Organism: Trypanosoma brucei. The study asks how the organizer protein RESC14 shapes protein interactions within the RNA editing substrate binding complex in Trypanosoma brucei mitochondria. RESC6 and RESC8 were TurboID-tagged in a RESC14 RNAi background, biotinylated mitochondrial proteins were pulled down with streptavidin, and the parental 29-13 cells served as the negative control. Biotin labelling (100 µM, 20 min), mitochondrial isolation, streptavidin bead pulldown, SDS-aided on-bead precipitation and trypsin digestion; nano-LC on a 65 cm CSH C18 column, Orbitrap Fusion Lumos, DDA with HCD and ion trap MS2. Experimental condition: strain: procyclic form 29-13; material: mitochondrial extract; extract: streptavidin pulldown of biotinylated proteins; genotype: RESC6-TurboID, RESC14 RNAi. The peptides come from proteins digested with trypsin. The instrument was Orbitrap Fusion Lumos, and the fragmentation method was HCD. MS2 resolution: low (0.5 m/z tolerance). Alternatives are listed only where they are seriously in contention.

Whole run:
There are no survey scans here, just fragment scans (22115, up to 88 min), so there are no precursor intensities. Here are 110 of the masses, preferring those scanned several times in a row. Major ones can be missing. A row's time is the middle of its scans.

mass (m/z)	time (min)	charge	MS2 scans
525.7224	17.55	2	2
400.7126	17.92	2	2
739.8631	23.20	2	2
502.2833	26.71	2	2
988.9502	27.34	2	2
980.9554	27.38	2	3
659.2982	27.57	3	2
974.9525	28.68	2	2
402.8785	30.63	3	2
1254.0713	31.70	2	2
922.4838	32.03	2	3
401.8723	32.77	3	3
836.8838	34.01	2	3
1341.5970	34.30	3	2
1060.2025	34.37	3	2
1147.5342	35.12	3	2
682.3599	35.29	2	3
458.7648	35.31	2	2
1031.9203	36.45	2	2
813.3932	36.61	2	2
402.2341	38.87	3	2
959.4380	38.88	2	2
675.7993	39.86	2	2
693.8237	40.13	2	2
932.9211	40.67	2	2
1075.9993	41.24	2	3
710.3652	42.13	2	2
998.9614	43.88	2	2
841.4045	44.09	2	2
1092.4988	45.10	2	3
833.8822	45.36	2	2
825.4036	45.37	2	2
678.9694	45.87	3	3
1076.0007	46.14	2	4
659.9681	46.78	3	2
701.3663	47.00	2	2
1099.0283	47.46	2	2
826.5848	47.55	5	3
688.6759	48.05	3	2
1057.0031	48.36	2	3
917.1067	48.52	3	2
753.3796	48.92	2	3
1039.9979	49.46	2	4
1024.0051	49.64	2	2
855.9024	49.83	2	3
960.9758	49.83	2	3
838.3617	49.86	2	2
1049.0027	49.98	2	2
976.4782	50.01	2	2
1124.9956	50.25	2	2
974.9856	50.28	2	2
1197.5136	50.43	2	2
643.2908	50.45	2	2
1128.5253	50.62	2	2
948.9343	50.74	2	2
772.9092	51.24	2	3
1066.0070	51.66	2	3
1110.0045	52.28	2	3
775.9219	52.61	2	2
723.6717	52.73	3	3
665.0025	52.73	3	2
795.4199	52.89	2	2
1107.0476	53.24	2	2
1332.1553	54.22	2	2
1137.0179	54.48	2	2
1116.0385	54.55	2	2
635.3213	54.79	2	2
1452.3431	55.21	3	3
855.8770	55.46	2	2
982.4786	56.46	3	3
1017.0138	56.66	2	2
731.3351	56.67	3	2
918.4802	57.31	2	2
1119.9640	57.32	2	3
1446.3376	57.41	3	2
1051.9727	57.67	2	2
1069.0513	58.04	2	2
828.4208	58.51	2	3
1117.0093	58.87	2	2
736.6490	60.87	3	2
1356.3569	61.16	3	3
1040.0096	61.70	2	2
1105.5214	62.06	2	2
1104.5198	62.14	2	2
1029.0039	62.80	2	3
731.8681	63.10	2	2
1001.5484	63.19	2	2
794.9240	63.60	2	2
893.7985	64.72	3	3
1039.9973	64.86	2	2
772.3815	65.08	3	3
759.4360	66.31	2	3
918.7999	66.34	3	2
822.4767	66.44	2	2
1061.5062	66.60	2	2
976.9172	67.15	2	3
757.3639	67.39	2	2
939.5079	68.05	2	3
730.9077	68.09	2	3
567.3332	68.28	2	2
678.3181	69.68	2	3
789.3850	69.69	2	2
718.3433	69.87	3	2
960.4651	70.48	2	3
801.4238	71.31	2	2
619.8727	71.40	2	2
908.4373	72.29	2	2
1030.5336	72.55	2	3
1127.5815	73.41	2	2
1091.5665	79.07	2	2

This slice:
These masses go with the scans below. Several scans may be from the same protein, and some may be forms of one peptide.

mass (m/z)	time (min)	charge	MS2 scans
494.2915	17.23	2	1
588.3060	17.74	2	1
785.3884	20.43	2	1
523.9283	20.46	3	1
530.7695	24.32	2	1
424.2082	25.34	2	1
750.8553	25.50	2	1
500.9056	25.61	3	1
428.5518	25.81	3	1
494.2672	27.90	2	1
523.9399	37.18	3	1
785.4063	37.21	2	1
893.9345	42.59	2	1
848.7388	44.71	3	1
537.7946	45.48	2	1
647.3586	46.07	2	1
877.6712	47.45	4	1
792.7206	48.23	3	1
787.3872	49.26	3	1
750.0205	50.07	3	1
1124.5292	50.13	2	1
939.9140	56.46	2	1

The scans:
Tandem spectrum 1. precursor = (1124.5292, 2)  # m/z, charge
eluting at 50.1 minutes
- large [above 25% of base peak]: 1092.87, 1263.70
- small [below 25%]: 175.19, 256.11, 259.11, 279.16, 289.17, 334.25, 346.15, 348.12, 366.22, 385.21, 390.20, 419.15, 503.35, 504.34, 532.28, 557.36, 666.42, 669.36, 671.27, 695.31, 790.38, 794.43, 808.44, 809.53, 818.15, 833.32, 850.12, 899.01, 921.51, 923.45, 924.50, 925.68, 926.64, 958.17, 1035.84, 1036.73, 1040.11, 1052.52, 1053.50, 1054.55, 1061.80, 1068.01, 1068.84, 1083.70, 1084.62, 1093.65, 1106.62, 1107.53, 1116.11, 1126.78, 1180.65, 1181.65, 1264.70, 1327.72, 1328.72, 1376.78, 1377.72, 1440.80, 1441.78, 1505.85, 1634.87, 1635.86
Proposed peptide: IGYSEEEIM[+15.9949]KEEQYLTNR [99%]
From: Uncharacterized protein (Tb11.39.0010, Q386X1)
Marked peaks:
| m/z | ion |
|---|---|
| 175.19 | y1 |
| 289.17 | y2 |
| 334.25 | b3 |
| 390.20 | y3 |
| 503.35 | y4 |
| 504.34 | y4 iso1 |
| 532.28 | b5-H2O |
| 666.42 | y5 |
| 790.38 | b7-H2O |
| 794.43 | y6 |
| 808.44 | b7 |
| 809.53 | b7 iso1 |
| 850.12 | y13^2 |
| 921.51 | b8 |
| 923.45 | y7 |
| 924.50 | y7 iso1 |
| 958.17 | y15^2 |
| 1052.52 | y8 |
| 1053.50 | y8 iso1 |
| 1068.01 | y17^2 |
| 1180.65 | y9 |
| 1181.65 | y9 iso1 |
| 1327.72 | y10 |
| 1328.72 | y10 iso1 |
| 1440.80 | y11 |
| 1441.78 | y11 iso1 |

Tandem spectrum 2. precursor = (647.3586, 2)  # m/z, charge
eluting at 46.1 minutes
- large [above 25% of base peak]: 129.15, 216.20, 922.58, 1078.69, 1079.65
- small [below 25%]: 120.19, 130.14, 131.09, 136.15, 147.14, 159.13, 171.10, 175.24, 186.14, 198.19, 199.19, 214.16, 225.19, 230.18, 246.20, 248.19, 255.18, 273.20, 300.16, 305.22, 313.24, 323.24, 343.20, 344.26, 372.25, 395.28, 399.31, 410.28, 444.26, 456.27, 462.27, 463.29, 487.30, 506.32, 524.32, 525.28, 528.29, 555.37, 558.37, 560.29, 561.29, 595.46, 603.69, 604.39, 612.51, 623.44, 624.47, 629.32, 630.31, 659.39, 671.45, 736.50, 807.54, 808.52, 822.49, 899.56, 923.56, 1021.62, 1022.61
Proposed peptide: SKGVDALVEFTK [99%]
From: Uncharacterized protein (Tb11.39.0010, Q386X1)
Marked peaks:
| m/z | ion |
|---|---|
| 120.19 | immonium F |
| 129.15 | y1-H2O |
| 147.14 | y1 |
| 198.19 | b2-H2O |
| 216.20 | b2 |
| 230.18 | y2-H2O |
| 248.19 | y2 |
| 255.18 | b3-H2O |
| 273.20 | b3 |
| 344.26 | a4 |
| 372.25 | b4 |
| 395.28 | y3 |
| 487.30 | b5 |
| 506.32 | y4-H2O |
| 524.32 | y4 |
| 525.28 | y4 iso1 |
| 558.37 | b6 |
| 623.44 | y5 |
| 624.47 | y5 iso1 |
| 671.45 | b7 |
| 736.50 | y6 |
| 807.54 | y7 |
| 808.52 | y7 iso1 |
| 899.56 | b9 |
| 922.58 | y8 |
| 923.56 | y8 iso1 |
| 1021.62 | y9 |
| 1022.61 | y9 iso1 |
| 1078.69 | y10 |
| 1079.65 | y10 iso1 |

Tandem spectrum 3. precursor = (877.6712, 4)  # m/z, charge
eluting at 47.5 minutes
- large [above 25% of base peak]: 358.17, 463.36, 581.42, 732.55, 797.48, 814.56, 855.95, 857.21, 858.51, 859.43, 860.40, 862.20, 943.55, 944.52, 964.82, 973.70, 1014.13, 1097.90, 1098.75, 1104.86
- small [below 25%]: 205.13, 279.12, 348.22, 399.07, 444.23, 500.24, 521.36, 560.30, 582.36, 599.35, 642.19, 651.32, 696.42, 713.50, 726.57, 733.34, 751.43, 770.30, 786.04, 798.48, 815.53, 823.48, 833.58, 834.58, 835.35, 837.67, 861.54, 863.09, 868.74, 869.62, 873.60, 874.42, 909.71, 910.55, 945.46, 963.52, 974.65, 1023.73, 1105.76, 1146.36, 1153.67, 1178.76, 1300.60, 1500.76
Proposed peptide: RLDDVNTEPLM[+15.9949]YVETSKDASSTELTDHTAPR [99%]
From: Uncharacterized protein (Tb11.39.0010, Q386X1)
Marked peaks:
| m/z | ion |
|---|---|
| 444.23 | y4 |
| 500.24 | b4 |
| 581.42 | y5 |
| 599.35 | b5 |
| 696.42 | y6 |
| 713.50 | b6 |
| 732.55 | b12^2 |
| 786.04 | y21^3 |
| 797.48 | y7 |
| 798.48 | y7 iso1 |
| 814.56 | b7 |
| 855.95 | y23^3 |
| 858.51 | y16^2 |
| 873.60 | precursor-H2O^4 |
| 910.55 | y8 |
| 943.55 | b8 |
| 944.52 | b8 iso1 |
| 973.70 | y18^2 |
| 1014.13 | y19-H2O^2 |
| 1097.90 | b19^2 |
| 1104.86 | y20^2 |
| 1153.67 | b10 |
| 1300.60 | b11 |
| 1500.76 | y14 |

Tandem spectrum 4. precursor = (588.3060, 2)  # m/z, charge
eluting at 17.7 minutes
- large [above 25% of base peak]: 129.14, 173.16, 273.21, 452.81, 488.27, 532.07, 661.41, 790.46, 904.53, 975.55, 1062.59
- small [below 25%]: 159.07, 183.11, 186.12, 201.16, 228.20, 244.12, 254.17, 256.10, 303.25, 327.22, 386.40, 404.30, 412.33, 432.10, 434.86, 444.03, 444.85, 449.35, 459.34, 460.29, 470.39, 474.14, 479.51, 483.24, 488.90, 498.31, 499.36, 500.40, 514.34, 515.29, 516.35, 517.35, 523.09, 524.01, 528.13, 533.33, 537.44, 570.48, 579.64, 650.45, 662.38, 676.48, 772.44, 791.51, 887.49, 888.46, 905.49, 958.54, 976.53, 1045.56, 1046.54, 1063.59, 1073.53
Proposed peptide: LSANEEQTRK [99%]
From: Uncharacterized protein (Tb11.39.0010, Q386X1)
Marked peaks:
| m/z | ion |
|---|---|
| 129.14 | y1-H2O |
| 173.16 | a2 |
| 183.11 | b2-H2O |
| 201.16 | b2 |
| 244.12 | a3 |
| 254.17 | b3-H2O |
| 303.25 | y2 |
| 386.40 | b4 or y3-H2O |
| 404.30 | y3 |
| 452.81 | y7^2 |
| 488.27 | y8^2 |
| 498.31 | b5-NH3 |
| 514.34 | y4-H2O |
| 515.29 | b5 |
| 532.07 | y9^2 |
| 579.64 | precursor-H2O^2 |
| 661.41 | y5 |
| 662.38 | y5 iso1 |
| 790.46 | y6 |
| 791.51 | y6 iso1 |
| 887.49 | y7-NH3 |
| 888.46 | y7-NH3 iso1 |
| 904.53 | y7 |
| 905.49 | y7 iso1 |
| 958.54 | y8-NH3 |
| 975.55 | y8 |
| 976.53 | y8 iso1 |
| 1045.56 | y9-NH3 |
| 1046.54 | y9-NH3 iso1 |
| 1062.59 | y9 |
| 1063.59 | y9 iso1 |

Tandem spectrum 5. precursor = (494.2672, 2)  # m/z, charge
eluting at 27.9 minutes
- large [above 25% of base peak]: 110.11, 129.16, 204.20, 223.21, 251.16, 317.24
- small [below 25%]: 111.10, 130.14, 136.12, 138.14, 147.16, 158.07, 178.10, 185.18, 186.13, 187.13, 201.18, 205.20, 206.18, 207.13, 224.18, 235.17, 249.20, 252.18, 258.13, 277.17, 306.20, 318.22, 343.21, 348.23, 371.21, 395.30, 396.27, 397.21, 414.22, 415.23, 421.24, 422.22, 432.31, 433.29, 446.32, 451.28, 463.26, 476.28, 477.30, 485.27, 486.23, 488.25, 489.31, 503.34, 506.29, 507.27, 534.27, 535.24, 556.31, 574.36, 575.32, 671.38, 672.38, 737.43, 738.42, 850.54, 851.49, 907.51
Proposed peptide: HIYAADIGK [99%]
From: Uncharacterized protein (Tb11.39.0010, Q386X1)
Marked peaks:
| m/z | ion |
|---|---|
| 129.16 | y1-H2O |
| 136.12 | immonium Y |
| 147.16 | y1 |
| 186.13 | y2-H2O |
| 204.20 | y2 |
| 223.21 | a2 |
| 251.16 | b2 |
| 317.24 | y3 |
| 396.27 | b3-H2O |
| 397.21 | b3-H2O iso1 |
| 414.22 | b3 |
| 421.24 | b8^2 |
| 432.31 | y4 |
| 433.29 | y4 iso1 |
| 503.34 | y5 |
| 574.36 | y6 |
| 575.32 | y6 iso1 |
| 671.38 | b6 |
| 672.38 | b6 iso1 |
| 737.43 | y7 |
| 738.42 | y7 iso1 |
| 850.54 | y8 |
| 851.49 | y8 iso1 |

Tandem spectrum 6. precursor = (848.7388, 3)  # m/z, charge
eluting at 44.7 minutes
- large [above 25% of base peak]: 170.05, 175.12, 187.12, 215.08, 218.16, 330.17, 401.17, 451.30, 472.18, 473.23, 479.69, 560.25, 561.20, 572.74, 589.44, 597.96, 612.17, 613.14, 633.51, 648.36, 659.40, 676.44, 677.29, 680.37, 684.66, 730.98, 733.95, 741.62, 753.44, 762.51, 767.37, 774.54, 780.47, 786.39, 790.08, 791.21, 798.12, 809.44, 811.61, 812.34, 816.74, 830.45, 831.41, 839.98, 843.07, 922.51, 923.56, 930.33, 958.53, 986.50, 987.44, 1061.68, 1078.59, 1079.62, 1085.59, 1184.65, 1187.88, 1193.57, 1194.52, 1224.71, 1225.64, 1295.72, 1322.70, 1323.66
Proposed peptide: GLNDDSRVEVHEDGVLENDIYR [99%]
From: Uncharacterized protein (Tb11.39.0010, Q386X1)
Marked peaks:
| m/z | ion |
|---|---|
| 175.12 | y1 |
| 451.30 | y3 |
| 612.17 | b11^2 |
| 676.44 | b12^2 |
| 680.37 | y5 |
| 733.95 | b13^2 |
| 762.51 | b14^2 |
| 809.44 | y6 |
| 843.07 | precursor-H2O^3 |
| 922.51 | y7 |
| 923.56 | y7 iso1 |
| 986.50 | b9 |
| 987.44 | b9 iso1 |
| 1078.59 | y9 |
| 1079.62 | y9 iso1 |
| 1085.59 | b10 |
| 1187.88 | y20^2 |
| 1193.57 | y10 |
| 1194.52 | y10 iso1 |
| 1322.70 | y11 |
| 1323.66 | y11 iso1 |

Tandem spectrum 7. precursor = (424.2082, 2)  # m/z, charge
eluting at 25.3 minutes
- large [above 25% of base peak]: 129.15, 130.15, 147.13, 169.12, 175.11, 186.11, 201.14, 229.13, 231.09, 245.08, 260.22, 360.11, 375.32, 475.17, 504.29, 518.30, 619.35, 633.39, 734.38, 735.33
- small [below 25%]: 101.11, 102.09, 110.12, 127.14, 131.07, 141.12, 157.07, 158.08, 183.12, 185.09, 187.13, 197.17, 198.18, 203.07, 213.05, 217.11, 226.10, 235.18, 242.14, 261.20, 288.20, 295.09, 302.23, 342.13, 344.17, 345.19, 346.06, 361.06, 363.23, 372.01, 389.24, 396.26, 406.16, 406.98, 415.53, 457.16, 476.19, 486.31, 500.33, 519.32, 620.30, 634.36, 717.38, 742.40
Proposed peptide: IDDEDLK [95%]
From: Uncharacterized protein (Tb11.39.0010, Q386X1)
Marked peaks:
| m/z | ion |
|---|---|
| 129.15 | y1-H2O |
| 147.13 | y1 |
| 201.14 | a2 |
| 229.13 | b2 |
| 260.22 | y2 |
| 344.17 | b3 |
| 375.32 | y3 |
| 486.31 | y4-H2O |
| 504.29 | y4 |
| 619.35 | y5 |
| 734.38 | y6 |
| 735.33 | y6 iso1 |

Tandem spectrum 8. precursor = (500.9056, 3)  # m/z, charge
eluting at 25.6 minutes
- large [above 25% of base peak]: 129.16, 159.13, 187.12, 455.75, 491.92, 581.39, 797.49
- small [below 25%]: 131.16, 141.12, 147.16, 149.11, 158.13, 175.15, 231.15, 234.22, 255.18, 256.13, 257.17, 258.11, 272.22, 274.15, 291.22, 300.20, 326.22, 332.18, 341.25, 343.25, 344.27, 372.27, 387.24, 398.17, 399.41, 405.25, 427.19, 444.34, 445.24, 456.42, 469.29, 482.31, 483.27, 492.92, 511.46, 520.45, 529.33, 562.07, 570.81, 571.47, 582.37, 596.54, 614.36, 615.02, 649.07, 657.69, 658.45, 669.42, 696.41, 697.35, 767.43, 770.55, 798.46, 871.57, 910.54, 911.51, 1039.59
Relative to scan 3, the neutral mass is about 2006.96 Da lighter. Recurring here: that scan's y4, y5, y6, y7 and y8.
Proposed peptide: DASSTELTDHTAPR [99%]
From: Uncharacterized protein (Tb11.39.0010, Q386X1)
Marked peaks:
| m/z | ion |
|---|---|
| 158.13 | y1-NH3 |
| 159.13 | a2 |
| 175.15 | y1 |
| 187.12 | b2 |
| 255.18 | y2-NH3 |
| 256.13 | b3-H2O |
| 272.22 | y2 |
| 274.15 | b3 |
| 291.22 | y5^2 |
| 326.22 | y3-NH3 |
| 343.25 | y3 |
| 399.41 | y7^2 |
| 444.34 | y4 |
| 445.24 | y4 iso1 |
| 455.75 | y8^2 |
| 520.45 | y9^2 or b10-H2O^2 |
| 529.33 | b10^2 |
| 570.81 | y10^2 or b11-H2O^2 |
| 581.39 | y5 |
| 582.37 | y5 iso1 |
| 614.36 | y11^2 |
| 696.41 | y6 |
| 697.35 | y6 iso1 |
| 797.49 | y7 |
| 798.46 | y7 iso1 |
| 910.54 | y8 |
| 911.51 | y8 iso1 |
| 1039.59 | y9 |

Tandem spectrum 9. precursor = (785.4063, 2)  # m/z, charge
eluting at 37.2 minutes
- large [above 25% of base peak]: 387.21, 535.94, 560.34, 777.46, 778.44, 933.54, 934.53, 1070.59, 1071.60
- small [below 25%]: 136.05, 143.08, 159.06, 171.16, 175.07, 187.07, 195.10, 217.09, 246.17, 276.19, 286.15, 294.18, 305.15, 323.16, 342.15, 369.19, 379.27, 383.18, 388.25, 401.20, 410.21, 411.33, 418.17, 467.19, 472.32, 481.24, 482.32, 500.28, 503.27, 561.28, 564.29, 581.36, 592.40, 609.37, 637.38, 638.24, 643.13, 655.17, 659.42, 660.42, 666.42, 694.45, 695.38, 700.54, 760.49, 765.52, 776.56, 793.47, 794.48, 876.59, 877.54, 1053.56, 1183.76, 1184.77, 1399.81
Proposed peptide: AVDTIHGVPVYNER [99%]
From: Uncharacterized protein (Tb11.39.0010, Q386X1)
Marked peaks:
| m/z | ion |
|---|---|
| 136.05 | immonium Y |
| 143.08 | a2 |
| 171.16 | b2 |
| 175.07 | y1 |
| 286.15 | b3 |
| 369.19 | b4-H2O |
| 387.21 | b4 |
| 388.25 | b4 iso1 |
| 401.20 | y3-NH3 |
| 418.17 | y3 |
| 467.19 | y8^2 |
| 472.32 | a5 |
| 482.32 | b5-H2O |
| 500.28 | b5 |
| 535.94 | y9^2 |
| 564.29 | y4-NH3 |
| 581.36 | y4 |
| 592.40 | y10^2 |
| 609.37 | a6 |
| 637.38 | b6 |
| 638.24 | b6 iso1 |
| 643.13 | y11^2 |
| 666.42 | a7 |
| 694.45 | b7 |
| 695.38 | b7 iso1 |
| 700.54 | y12^2 |
| 760.49 | y6-NH3 |
| 765.52 | a8 |
| 777.46 | y6 |
| 778.44 | y6 iso1 |
| 793.47 | b8 |
| 794.48 | b8 iso1 |
| 876.59 | y7 |
| 877.54 | y7 iso1 |
| 933.54 | y8 |
| 934.53 | y8 iso1 |
| 1053.56 | y9-NH3 |
| 1070.59 | y9 |
| 1071.60 | y9 iso1 |
| 1183.76 | y10 |
| 1184.77 | y10 iso1 |
| 1399.81 | y12 |

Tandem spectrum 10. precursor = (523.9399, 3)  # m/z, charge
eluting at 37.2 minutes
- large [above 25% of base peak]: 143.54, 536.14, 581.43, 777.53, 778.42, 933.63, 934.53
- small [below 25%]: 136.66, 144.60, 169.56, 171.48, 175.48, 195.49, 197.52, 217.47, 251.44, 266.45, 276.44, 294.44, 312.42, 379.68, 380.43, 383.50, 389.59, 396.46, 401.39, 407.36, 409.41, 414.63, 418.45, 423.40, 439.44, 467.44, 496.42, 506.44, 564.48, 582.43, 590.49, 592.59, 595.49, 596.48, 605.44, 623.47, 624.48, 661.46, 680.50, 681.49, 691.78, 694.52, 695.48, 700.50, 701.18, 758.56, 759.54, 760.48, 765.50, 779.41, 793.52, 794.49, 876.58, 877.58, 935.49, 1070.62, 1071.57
The same neutral mass as scan 9, in a different charge state and at about the same time. The peaks in common include scan 9's y6, y7, y8, y8^2, y9, y9^2, y10^2 and y12^2.
Proposed peptide: AVDTIHGVPVYNER [99%]
From: Uncharacterized protein (Tb11.39.0010, Q386X1)
Marked peaks:
| m/z | ion |
|---|---|
| 389.59 | y6^2 or y10-H2O^3 |
| 401.39 | y3-NH3 |
| 418.45 | y3 |
| 467.44 | y8^2 |
| 536.14 | y9^2 |
| 564.48 | y4-NH3 |
| 581.43 | y4 |
| 582.43 | y4 iso1 |
| 592.59 | y10^2 |
| 680.50 | y5 |
| 681.49 | y5 iso1 |
| 694.52 | b7 |
| 695.48 | b7 iso1 |
| 700.50 | y12^2 |
| 760.48 | y6-NH3 |
| 777.53 | y6 |
| 778.42 | y6 iso1 |
| 793.52 | b8 |
| 794.49 | b8 iso1 |
| 876.58 | y7 |
| 877.58 | y7 iso1 |
| 933.63 | y8 |
| 934.53 | y8 iso1 |
| 1070.62 | y9 |
| 1071.57 | y9 iso1 |

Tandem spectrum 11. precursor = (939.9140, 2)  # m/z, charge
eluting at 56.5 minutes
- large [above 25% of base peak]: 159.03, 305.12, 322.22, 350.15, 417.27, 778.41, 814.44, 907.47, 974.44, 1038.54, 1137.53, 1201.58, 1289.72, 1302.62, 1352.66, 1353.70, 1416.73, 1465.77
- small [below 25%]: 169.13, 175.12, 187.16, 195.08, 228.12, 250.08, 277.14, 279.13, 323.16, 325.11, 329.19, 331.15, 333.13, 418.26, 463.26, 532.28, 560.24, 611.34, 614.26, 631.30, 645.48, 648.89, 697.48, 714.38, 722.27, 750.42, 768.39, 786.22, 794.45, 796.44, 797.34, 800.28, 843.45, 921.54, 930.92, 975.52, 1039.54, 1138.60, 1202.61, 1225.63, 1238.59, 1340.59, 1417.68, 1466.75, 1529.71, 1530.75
Proposed peptide: WYLNTYMEM[+15.9949]VDNQR [99%]
From: Uncharacterized protein (Tb11.39.0010, Q386X1)
Marked peaks:
| m/z | ion |
|---|---|
| 175.12 | y1 |
| 322.22 | a2 |
| 350.15 | b2 |
| 417.27 | y3 |
| 418.26 | y3 iso1 |
| 463.26 | b3 |
| 532.28 | y4 |
| 560.24 | b4-NH3 |
| 614.26 | y5-NH3 |
| 631.30 | y5 |
| 778.41 | y6 |
| 907.47 | y7 |
| 930.92 | precursor-H2O^2 |
| 1038.54 | y8 |
| 1039.54 | y8 iso1 |
| 1201.58 | y9 |
| 1202.61 | y9 iso1 |
| 1302.62 | y10 |
| 1416.73 | y11 |
| 1417.68 | y11 iso1 |
| 1529.71 | y12 |
| 1530.75 | y12 iso1 |

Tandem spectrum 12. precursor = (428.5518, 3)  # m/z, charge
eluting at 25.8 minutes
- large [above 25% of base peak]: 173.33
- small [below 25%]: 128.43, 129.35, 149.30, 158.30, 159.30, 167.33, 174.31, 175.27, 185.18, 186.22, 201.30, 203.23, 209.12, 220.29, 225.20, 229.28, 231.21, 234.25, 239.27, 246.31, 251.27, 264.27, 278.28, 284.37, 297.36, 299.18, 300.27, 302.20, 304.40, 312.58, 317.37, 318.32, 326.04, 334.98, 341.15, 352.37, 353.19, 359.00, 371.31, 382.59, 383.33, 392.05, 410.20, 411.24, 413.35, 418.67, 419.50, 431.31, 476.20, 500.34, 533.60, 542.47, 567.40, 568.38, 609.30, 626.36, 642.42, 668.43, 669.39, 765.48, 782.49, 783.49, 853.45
Proposed peptide: SIDDANTHLAAR [99%]
From: Uncharacterized protein (Tb11.39.0010, Q386X1)
Marked peaks:
| m/z | ion |
|---|---|
| 158.30 | y1-NH3 |
| 173.33 | a2 |
| 175.27 | y1 |
| 201.30 | b2 |
| 246.31 | y2 |
| 284.37 | y5^2 |
| 317.37 | y3 |
| 334.98 | y6^2 |
| 431.31 | b4 |
| 542.47 | y10^2 |
| 567.40 | y5 |
| 568.38 | y5 iso1 |
| 668.43 | y6 |
| 669.39 | y6 iso1 |
| 782.49 | y7 |
| 783.49 | y7 iso1 |
| 853.45 | y8 |

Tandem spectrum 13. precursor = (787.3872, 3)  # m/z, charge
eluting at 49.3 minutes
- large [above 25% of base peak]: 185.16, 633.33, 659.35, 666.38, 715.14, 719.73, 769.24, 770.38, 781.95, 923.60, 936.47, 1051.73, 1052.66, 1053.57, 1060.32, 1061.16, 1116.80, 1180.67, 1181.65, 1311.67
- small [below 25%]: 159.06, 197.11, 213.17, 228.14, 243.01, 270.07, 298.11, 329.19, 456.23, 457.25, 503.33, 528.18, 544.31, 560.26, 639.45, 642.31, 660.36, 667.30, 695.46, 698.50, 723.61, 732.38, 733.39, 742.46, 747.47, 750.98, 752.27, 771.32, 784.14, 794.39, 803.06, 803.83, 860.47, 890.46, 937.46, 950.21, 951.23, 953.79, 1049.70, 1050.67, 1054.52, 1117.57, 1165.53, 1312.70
Against scan 1, the neutral mass is about 112.10 Da heavier. The peaks in common include that scan's y4, y5, y6, y7, y8 and y9.
Proposed peptide: KIGYSEEEIMKEEQYLTNR [99%]
From: Uncharacterized protein (Tb11.39.0010, Q386X1)
Marked peaks:
| m/z | ion |
|---|---|
| 503.33 | y4 |
| 666.38 | y5 |
| 667.30 | y5 iso1 |
| 719.73 | b12^2 |
| 784.14 | b13^2 |
| 794.39 | y6 |
| 923.60 | y7 |
| 936.47 | b8 |
| 937.46 | b8 iso1 |
| 950.21 | y15^2 |
| 1049.70 | b9 |
| 1052.66 | y8 |
| 1053.57 | y8 iso1 |
| 1060.32 | y17^2 |
| 1116.80 | y18^2 |
| 1180.67 | y9 |
| 1311.67 | y10 |
| 1312.70 | y10 iso1 |

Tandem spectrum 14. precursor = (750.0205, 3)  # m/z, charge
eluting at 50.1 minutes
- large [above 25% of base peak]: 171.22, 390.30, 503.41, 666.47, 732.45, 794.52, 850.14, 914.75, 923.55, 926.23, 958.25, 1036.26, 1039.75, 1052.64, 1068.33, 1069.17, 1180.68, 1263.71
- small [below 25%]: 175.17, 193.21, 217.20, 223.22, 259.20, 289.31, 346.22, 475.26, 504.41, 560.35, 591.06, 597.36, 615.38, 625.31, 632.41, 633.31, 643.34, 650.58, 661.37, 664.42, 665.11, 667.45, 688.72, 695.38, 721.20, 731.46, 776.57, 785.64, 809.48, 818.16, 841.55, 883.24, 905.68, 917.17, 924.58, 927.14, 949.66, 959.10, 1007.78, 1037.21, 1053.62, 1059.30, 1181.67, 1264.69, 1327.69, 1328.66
The same neutral mass as scan 1, in a different charge state and at about the same time. The peaks in common include that scan's y6, y7, y8, y9, y10, y13^2, y15^2 and y17^2.
Proposed peptide: IGYSEEEIM[+15.9949]KEEQYLTNR [99%]
From: Uncharacterized protein (Tb11.39.0010, Q386X1)
Marked peaks:
| m/z | ion |
|---|---|
| 171.22 | b2 |
| 175.17 | y1 |
| 289.31 | y2 |
| 390.30 | y3 |
| 503.41 | y4 |
| 504.41 | y4 iso1 |
| 591.06 | y9^2 |
| 661.37 | b6-H2O |
| 664.42 | y10^2 |
| 666.47 | y5 |
| 667.45 | y5 iso1 |
| 721.20 | y11^2 |
| 776.57 | y12-H2O^2 or y6-H2O |
| 785.64 | y12^2 |
| 794.52 | y6 |
| 850.14 | y13^2 |
| 914.75 | y14^2 |
| 923.55 | y7 |
| 924.58 | y7 iso1 |
| 958.25 | y15^2 |
| 1039.75 | y16^2 |
| 1052.64 | y8 |
| 1053.62 | y8 iso1 |
| 1068.33 | y17^2 |
| 1180.68 | y9 |
| 1181.67 | y9 iso1 |
| 1327.69 | y10 |
| 1328.66 | y10 iso1 |

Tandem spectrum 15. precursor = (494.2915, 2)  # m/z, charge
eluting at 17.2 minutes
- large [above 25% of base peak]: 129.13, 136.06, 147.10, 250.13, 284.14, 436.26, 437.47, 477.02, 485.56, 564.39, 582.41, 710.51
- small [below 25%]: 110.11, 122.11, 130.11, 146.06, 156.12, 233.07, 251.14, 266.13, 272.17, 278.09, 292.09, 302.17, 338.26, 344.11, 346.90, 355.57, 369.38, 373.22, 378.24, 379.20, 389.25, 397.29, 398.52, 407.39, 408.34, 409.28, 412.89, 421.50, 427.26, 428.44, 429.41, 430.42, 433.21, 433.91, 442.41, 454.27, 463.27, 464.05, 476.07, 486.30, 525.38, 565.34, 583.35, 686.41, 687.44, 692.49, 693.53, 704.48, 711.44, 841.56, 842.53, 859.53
Proposed peptide: NYKGKLHK [99%]
From: Uncharacterized protein (Tb11.39.0010, Q386X1)
Marked peaks:
| m/z | ion |
|---|---|
| 110.11 | immonium H |
| 129.13 | y1-H2O |
| 136.06 | immonium Y |
| 147.10 | y1 |
| 250.13 | a2 |
| 266.13 | y2-H2O |
| 278.09 | b2 |
| 284.14 | y2 |
| 378.24 | a3 |
| 379.20 | y3-H2O |
| 389.25 | b3-NH3 |
| 397.29 | y3 |
| 437.47 | y7^2 |
| 463.27 | b4 |
| 485.56 | precursor-H2O^2 |
| 525.38 | y4 |
| 582.41 | y5 |
| 583.35 | y5 iso1 |
| 686.41 | b6-H2O |
| 704.48 | b6 |
| 710.51 | y6 |
| 711.44 | y6 iso1 |
| 841.56 | b7 |

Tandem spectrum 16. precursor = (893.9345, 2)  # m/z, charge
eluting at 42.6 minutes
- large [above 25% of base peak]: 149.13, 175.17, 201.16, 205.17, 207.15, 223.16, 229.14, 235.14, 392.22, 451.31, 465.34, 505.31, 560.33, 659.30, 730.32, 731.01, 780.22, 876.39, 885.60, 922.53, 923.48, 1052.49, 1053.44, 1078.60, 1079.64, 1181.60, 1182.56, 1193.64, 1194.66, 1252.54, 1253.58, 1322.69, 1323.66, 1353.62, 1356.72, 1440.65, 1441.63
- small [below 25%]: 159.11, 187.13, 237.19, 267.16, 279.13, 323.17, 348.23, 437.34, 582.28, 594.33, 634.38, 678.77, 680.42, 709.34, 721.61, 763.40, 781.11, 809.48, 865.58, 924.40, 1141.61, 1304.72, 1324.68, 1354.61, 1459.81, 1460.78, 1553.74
Against scan 6, the neutral mass is about 757.34 Da lighter. The peaks in common include scan 6's y1, y3, y5, y6, y7, y9, y10 and y11. Moved by the same mass: scan 6's b9 to 229.14 (b2 here).
Proposed peptide: VEVHEDGVLENDIYR [99%]
From: Uncharacterized protein (Tb11.39.0010, Q386X1)
Marked peaks:
| m/z | ion |
|---|---|
| 175.17 | y1 |
| 201.16 | a2 |
| 229.14 | b2 |
| 437.34 | a4 |
| 451.31 | y3 |
| 465.34 | b4 |
| 594.33 | b5 |
| 680.42 | y5 |
| 709.34 | b6 |
| 721.61 | y12-H2O^2 |
| 730.32 | y12^2 |
| 780.22 | y13^2 |
| 809.48 | y6 |
| 865.58 | b8 |
| 922.53 | y7 |
| 1078.60 | y9 |
| 1079.64 | y9 iso1 |
| 1193.64 | y10 |
| 1194.66 | y10 iso1 |
| 1304.72 | y11-H2O |
| 1322.69 | y11 |
| 1323.66 | y11 iso1 |
| 1459.81 | y12 |
| 1460.78 | y12 iso1 |

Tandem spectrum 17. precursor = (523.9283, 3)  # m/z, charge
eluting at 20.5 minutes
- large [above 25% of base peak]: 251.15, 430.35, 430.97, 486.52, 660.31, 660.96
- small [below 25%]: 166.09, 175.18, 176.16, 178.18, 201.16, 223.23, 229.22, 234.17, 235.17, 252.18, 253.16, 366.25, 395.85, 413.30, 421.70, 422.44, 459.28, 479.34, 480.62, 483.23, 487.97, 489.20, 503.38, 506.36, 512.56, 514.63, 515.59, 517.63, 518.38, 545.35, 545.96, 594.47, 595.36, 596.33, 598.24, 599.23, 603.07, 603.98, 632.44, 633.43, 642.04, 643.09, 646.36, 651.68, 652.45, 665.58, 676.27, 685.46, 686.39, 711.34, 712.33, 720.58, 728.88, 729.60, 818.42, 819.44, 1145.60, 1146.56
Proposed peptide: LHDDDDARESLKR [99%]
From: Uncharacterized protein (Tb11.39.0010, Q386X1)
Marked peaks:
| m/z | ion |
|---|---|
| 175.18 | y1 |
| 223.23 | a2 |
| 234.17 | b2-NH3 |
| 251.15 | b2 |
| 366.25 | b3 |
| 430.35 | y7^2 |
| 480.62 | y12-H2O^3 or y12-NH3^3 |
| 486.52 | y12^3 |
| 487.97 | y8^2 |
| 503.38 | y4 |
| 545.35 | y9^2 |
| 603.07 | y10^2 |
| 632.44 | y5 |
| 633.43 | y5 iso1 |
| 651.68 | y11-H2O^2 or y11-NH3^2 |
| 660.31 | y11^2 |
| 711.34 | b6 |
| 712.33 | b6 iso1 |
| 728.88 | y12^2 |

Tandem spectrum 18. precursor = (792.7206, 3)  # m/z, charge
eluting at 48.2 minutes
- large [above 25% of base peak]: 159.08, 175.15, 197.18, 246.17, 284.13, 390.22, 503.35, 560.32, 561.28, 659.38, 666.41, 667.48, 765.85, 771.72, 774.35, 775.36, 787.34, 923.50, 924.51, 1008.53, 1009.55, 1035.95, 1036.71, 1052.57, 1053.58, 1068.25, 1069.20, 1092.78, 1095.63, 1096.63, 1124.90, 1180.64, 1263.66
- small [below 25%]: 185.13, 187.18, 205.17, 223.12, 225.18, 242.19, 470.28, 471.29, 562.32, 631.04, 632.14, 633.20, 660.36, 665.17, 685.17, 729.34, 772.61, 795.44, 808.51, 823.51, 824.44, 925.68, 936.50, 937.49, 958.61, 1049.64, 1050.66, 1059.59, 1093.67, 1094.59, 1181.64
Relative to scan 13, this peptide measures about 16.00 Da heavier. The peaks in common include that scan's b8, b9, y4, y5, y7, y8 and y9. Shifted by that mass, divided by the ion's charge: scan 13's y17^2 to 1068.25, y18^2 to 1124.90.
Proposed peptide: KIGYSEEEIM[+15.9949]KEEQYLTNR [99%]
From: Uncharacterized protein (Tb11.39.0010, Q386X1)
Marked peaks:
| m/z | ion |
|---|---|
| 175.15 | y1 |
| 225.18 | b2-NH3 |
| 242.19 | b2 |
| 390.22 | y3 |
| 503.35 | y4 |
| 666.41 | y5 |
| 667.48 | y5 iso1 |
| 923.50 | y7 |
| 924.51 | y7 iso1 |
| 936.50 | b8 |
| 1049.64 | b9 |
| 1050.66 | b9 iso1 |
| 1052.57 | y8 |
| 1053.58 | y8 iso1 |
| 1068.25 | y17^2 |
| 1124.90 | y18^2 |
| 1180.64 | y9 |
| 1181.64 | y9 iso1 |

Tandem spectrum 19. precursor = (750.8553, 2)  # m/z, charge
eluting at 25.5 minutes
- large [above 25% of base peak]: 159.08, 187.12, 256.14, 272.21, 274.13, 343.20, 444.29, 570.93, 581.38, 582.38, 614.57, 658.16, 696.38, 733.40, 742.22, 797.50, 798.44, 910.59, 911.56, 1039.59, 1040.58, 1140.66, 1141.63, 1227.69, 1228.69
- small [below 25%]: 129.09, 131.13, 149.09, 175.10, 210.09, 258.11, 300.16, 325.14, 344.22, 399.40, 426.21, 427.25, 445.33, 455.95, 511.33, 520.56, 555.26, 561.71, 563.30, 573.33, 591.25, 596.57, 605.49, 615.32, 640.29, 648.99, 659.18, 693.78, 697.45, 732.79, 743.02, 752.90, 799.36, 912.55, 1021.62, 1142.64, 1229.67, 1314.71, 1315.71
The same neutral mass as scan 8, in a different charge state and at about the same time. Shared peaks include scan 8's y5, y6, y7, y7^2, y8, y8^2, y9 and y11^2.
Proposed peptide: DASSTELTDHTAPR [99%]
From: Uncharacterized protein (Tb11.39.0010, Q386X1)
Marked peaks:
| m/z | ion |
|---|---|
| 159.08 | a2 |
| 175.10 | y1 |
| 187.12 | b2 |
| 256.14 | b3-H2O |
| 272.21 | y2 |
| 274.13 | b3 |
| 343.20 | y3 or b4-H2O |
| 399.40 | y7^2 |
| 426.21 | y4-H2O |
| 444.29 | y4 |
| 445.33 | y4 iso1 |
| 455.95 | y8^2 |
| 520.56 | y9^2 |
| 563.30 | a6 |
| 570.93 | y10^2 or b11-H2O^2 |
| 573.33 | b6-H2O |
| 581.38 | y5 |
| 582.38 | y5 iso1 |
| 591.25 | b6 |
| 605.49 | y11-H2O^2 |
| 614.57 | y11^2 |
| 615.32 | b12^2 |
| 648.99 | y12-H2O^2 |
| 658.16 | y12^2 |
| 696.38 | y6 |
| 697.45 | y6 iso1 |
| 742.22 | precursor-H2O^2 |
| 797.50 | y7 |
| 798.44 | y7 iso1 |
| 910.59 | y8 |
| 911.56 | y8 iso1 |
| 1039.59 | y9 |
| 1040.58 | y9 iso1 |
| 1140.66 | y10 |
| 1141.63 | y10 iso1 |
| 1227.69 | y11 |
| 1228.69 | y11 iso1 |
| 1314.71 | y12 |
| 1315.71 | y12 iso1 |

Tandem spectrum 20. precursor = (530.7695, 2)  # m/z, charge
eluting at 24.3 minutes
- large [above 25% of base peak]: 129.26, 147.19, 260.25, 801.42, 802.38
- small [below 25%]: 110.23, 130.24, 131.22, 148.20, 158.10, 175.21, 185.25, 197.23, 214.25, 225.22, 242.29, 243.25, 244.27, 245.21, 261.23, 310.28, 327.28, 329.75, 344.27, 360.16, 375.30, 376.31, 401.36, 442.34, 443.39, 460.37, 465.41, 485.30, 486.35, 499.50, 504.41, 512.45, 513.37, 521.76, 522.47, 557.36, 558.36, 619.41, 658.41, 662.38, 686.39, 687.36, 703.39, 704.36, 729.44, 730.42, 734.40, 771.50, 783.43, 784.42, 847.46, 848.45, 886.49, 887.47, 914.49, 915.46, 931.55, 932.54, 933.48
Compared with scan 7, this peptide measures about 213.12 Da heavier. The peaks in common include scan 7's y1, y2, y3 and y4. Shifted by that mass: that scan's b2 to 442.34 (b4 here), b3 to 557.36 (b5 here).
Proposed peptide: GRIDDEDLK [99%]
From: Uncharacterized protein (Tb11.39.0010, Q386X1)
Marked peaks:
| m/z | ion |
|---|---|
| 129.26 | y1-H2O |
| 147.19 | y1 |
| 197.23 | b2-NH3 |
| 214.25 | b2 |
| 242.29 | y2-H2O |
| 260.25 | y2 |
| 375.30 | y3 |
| 442.34 | b4 |
| 443.39 | b4 iso1 |
| 486.35 | y4-H2O |
| 504.41 | y4 |
| 521.76 | precursor-H2O^2 |
| 557.36 | b5 |
| 558.36 | b5 iso1 |
| 686.39 | b6 |
| 687.36 | b6 iso1 |
| 801.42 | b7 |
| 802.38 | b7 iso1 |
| 847.46 | y7 |
| 886.49 | a8 |
| 914.49 | b8 |
| 915.46 | b8 iso1 |

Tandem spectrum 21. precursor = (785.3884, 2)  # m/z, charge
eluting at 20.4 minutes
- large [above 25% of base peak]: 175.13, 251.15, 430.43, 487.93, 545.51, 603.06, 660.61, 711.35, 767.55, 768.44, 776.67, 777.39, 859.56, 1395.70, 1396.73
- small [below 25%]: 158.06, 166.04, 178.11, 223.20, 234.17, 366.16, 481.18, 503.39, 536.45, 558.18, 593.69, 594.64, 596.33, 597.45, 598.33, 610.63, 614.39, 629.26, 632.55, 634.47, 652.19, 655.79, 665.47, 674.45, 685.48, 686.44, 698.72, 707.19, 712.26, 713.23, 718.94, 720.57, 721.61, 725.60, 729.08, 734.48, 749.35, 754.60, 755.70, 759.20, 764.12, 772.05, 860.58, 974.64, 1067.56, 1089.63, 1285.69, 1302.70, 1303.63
The same neutral mass as scan 17, at another charge and at about the same time. The peaks in common include that scan's y4, y5, y7^2, y8^2, y9^2, y10^2, y11^2 and y12^2.
Proposed peptide: LHDDDDARESLKR [99%]
From: Uncharacterized protein (Tb11.39.0010, Q386X1)
Marked peaks:
| m/z | ion |
|---|---|
| 158.06 | y1-NH3 |
| 175.13 | y1 |
| 223.20 | a2 |
| 234.17 | b2-NH3 |
| 251.15 | b2 |
| 366.16 | b3 |
| 430.43 | y7^2 |
| 481.18 | b4 |
| 487.93 | y8^2 |
| 503.39 | y4 |
| 536.45 | y9-H2O^2 |
| 545.51 | y9^2 |
| 596.33 | b5 |
| 603.06 | y10^2 |
| 614.39 | y5-H2O |
| 632.55 | y5 |
| 634.47 | b11^2 |
| 660.61 | y11^2 |
| 711.35 | b6 |
| 712.26 | b6 iso1 |
| 729.08 | y12^2 |
| 776.67 | precursor-H2O^2 |
| 859.56 | y7 |
| 860.58 | y7 iso1 |
| 974.64 | y8 |
| 1067.56 | b9 |
| 1089.63 | y9 |
| 1302.70 | y11-NH3 |
| 1303.63 | y11-NH3 iso1 |
| 1395.70 | b12 |
| 1396.73 | b12 iso1 |

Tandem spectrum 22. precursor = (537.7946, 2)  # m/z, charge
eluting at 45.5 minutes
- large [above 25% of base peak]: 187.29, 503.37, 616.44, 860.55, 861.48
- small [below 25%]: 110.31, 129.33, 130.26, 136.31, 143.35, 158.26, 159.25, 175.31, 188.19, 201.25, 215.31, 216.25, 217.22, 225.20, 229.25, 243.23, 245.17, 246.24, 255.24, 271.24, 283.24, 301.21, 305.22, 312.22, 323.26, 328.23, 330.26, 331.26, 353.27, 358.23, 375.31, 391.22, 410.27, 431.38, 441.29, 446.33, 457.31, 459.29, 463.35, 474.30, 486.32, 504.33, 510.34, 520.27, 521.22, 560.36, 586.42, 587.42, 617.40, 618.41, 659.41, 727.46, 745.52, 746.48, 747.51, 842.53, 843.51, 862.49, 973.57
Proposed peptide: TLDELGASLR [99%]
From: Uncharacterized protein (Tb11.39.0010, Q386X1)
Marked peaks:
| m/z | ion |
|---|---|
| 158.26 | y1-NH3 |
| 175.31 | y1 |
| 187.29 | a2 |
| 215.31 | b2 |
| 271.24 | y2-NH3 |
| 312.22 | b3-H2O |
| 330.26 | b3 |
| 375.31 | y3 |
| 441.29 | b4-H2O |
| 446.33 | y4 |
| 459.29 | b4 |
| 486.32 | y5-NH3 |
| 503.37 | y5 |
| 504.33 | y5 iso1 |
| 616.44 | y6 |
| 617.40 | y6 iso1 |
| 727.46 | y7-H2O |
| 745.52 | y7 |
| 746.48 | y7 iso1 |
| 842.53 | y8-H2O |
| 843.51 | y8-NH3 |
| 860.55 | y8 |
| 861.48 | y8 iso1 |
| 973.57 | y9 |

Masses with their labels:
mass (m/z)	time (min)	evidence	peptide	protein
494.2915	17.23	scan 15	NYKGKLHK	Uncharacterized protein (Q386X1)
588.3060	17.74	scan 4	LSANEEQTRK	Uncharacterized protein (Q386X1)
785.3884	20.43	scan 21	LHDDDDARESLKR	Uncharacterized protein (Q386X1)
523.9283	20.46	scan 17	LHDDDDARESLKR	Uncharacterized protein (Q386X1)
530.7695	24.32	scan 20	GRIDDEDLK	Uncharacterized protein (Q386X1)
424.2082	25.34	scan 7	IDDEDLK	Uncharacterized protein (Q386X1)
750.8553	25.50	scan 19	DASSTELTDHTAPR	Uncharacterized protein (Q386X1)
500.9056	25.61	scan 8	DASSTELTDHTAPR	Uncharacterized protein (Q386X1)
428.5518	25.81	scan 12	SIDDANTHLAAR	Uncharacterized protein (Q386X1)
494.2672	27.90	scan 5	HIYAADIGK	Uncharacterized protein (Q386X1)
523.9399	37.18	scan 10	AVDTIHGVPVYNER	Uncharacterized protein (Q386X1)
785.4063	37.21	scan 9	AVDTIHGVPVYNER	Uncharacterized protein (Q386X1)
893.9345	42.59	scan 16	VEVHEDGVLENDIYR	Uncharacterized protein (Q386X1)
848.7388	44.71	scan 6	GLNDDSRVEVHEDGVLENDIYR	Uncharacterized protein (Q386X1)
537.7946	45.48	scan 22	TLDELGASLR	Uncharacterized protein (Q386X1)
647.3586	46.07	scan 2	SKGVDALVEFTK	Uncharacterized protein (Q386X1)
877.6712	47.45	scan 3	RLDDVNTEPLM[+15.9949]YVETSKDASSTELTDHTAPR	Uncharacterized protein (Q386X1)
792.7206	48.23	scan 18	KIGYSEEEIM[+15.9949]KEEQYLTNR	Uncharacterized protein (Q386X1)
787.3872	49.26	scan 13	KIGYSEEEIMKEEQYLTNR	Uncharacterized protein (Q386X1)
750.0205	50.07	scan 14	IGYSEEEIM[+15.9949]KEEQYLTNR	Uncharacterized protein (Q386X1)
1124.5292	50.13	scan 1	IGYSEEEIM[+15.9949]KEEQYLTNR	Uncharacterized protein (Q386X1)
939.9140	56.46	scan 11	WYLNTYMEM[+15.9949]VDNQR	Uncharacterized protein (Q386X1)

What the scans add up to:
- Scans 1, 2, 3, 4, 5, 6, 7, 8, 9, 10, 11, 12, 13, 14, 15, 16, 17, 18, 19, 20, 21 and 22: 17 peptides of Uncharacterized protein (Tb11.39.0010, Q386X1). These scans cover residues 46-90, 117-125, 134-145, 167-186, 201-219, 225-234, 295-303, 324-347, 387-408 and 441-453 of its 495 residues.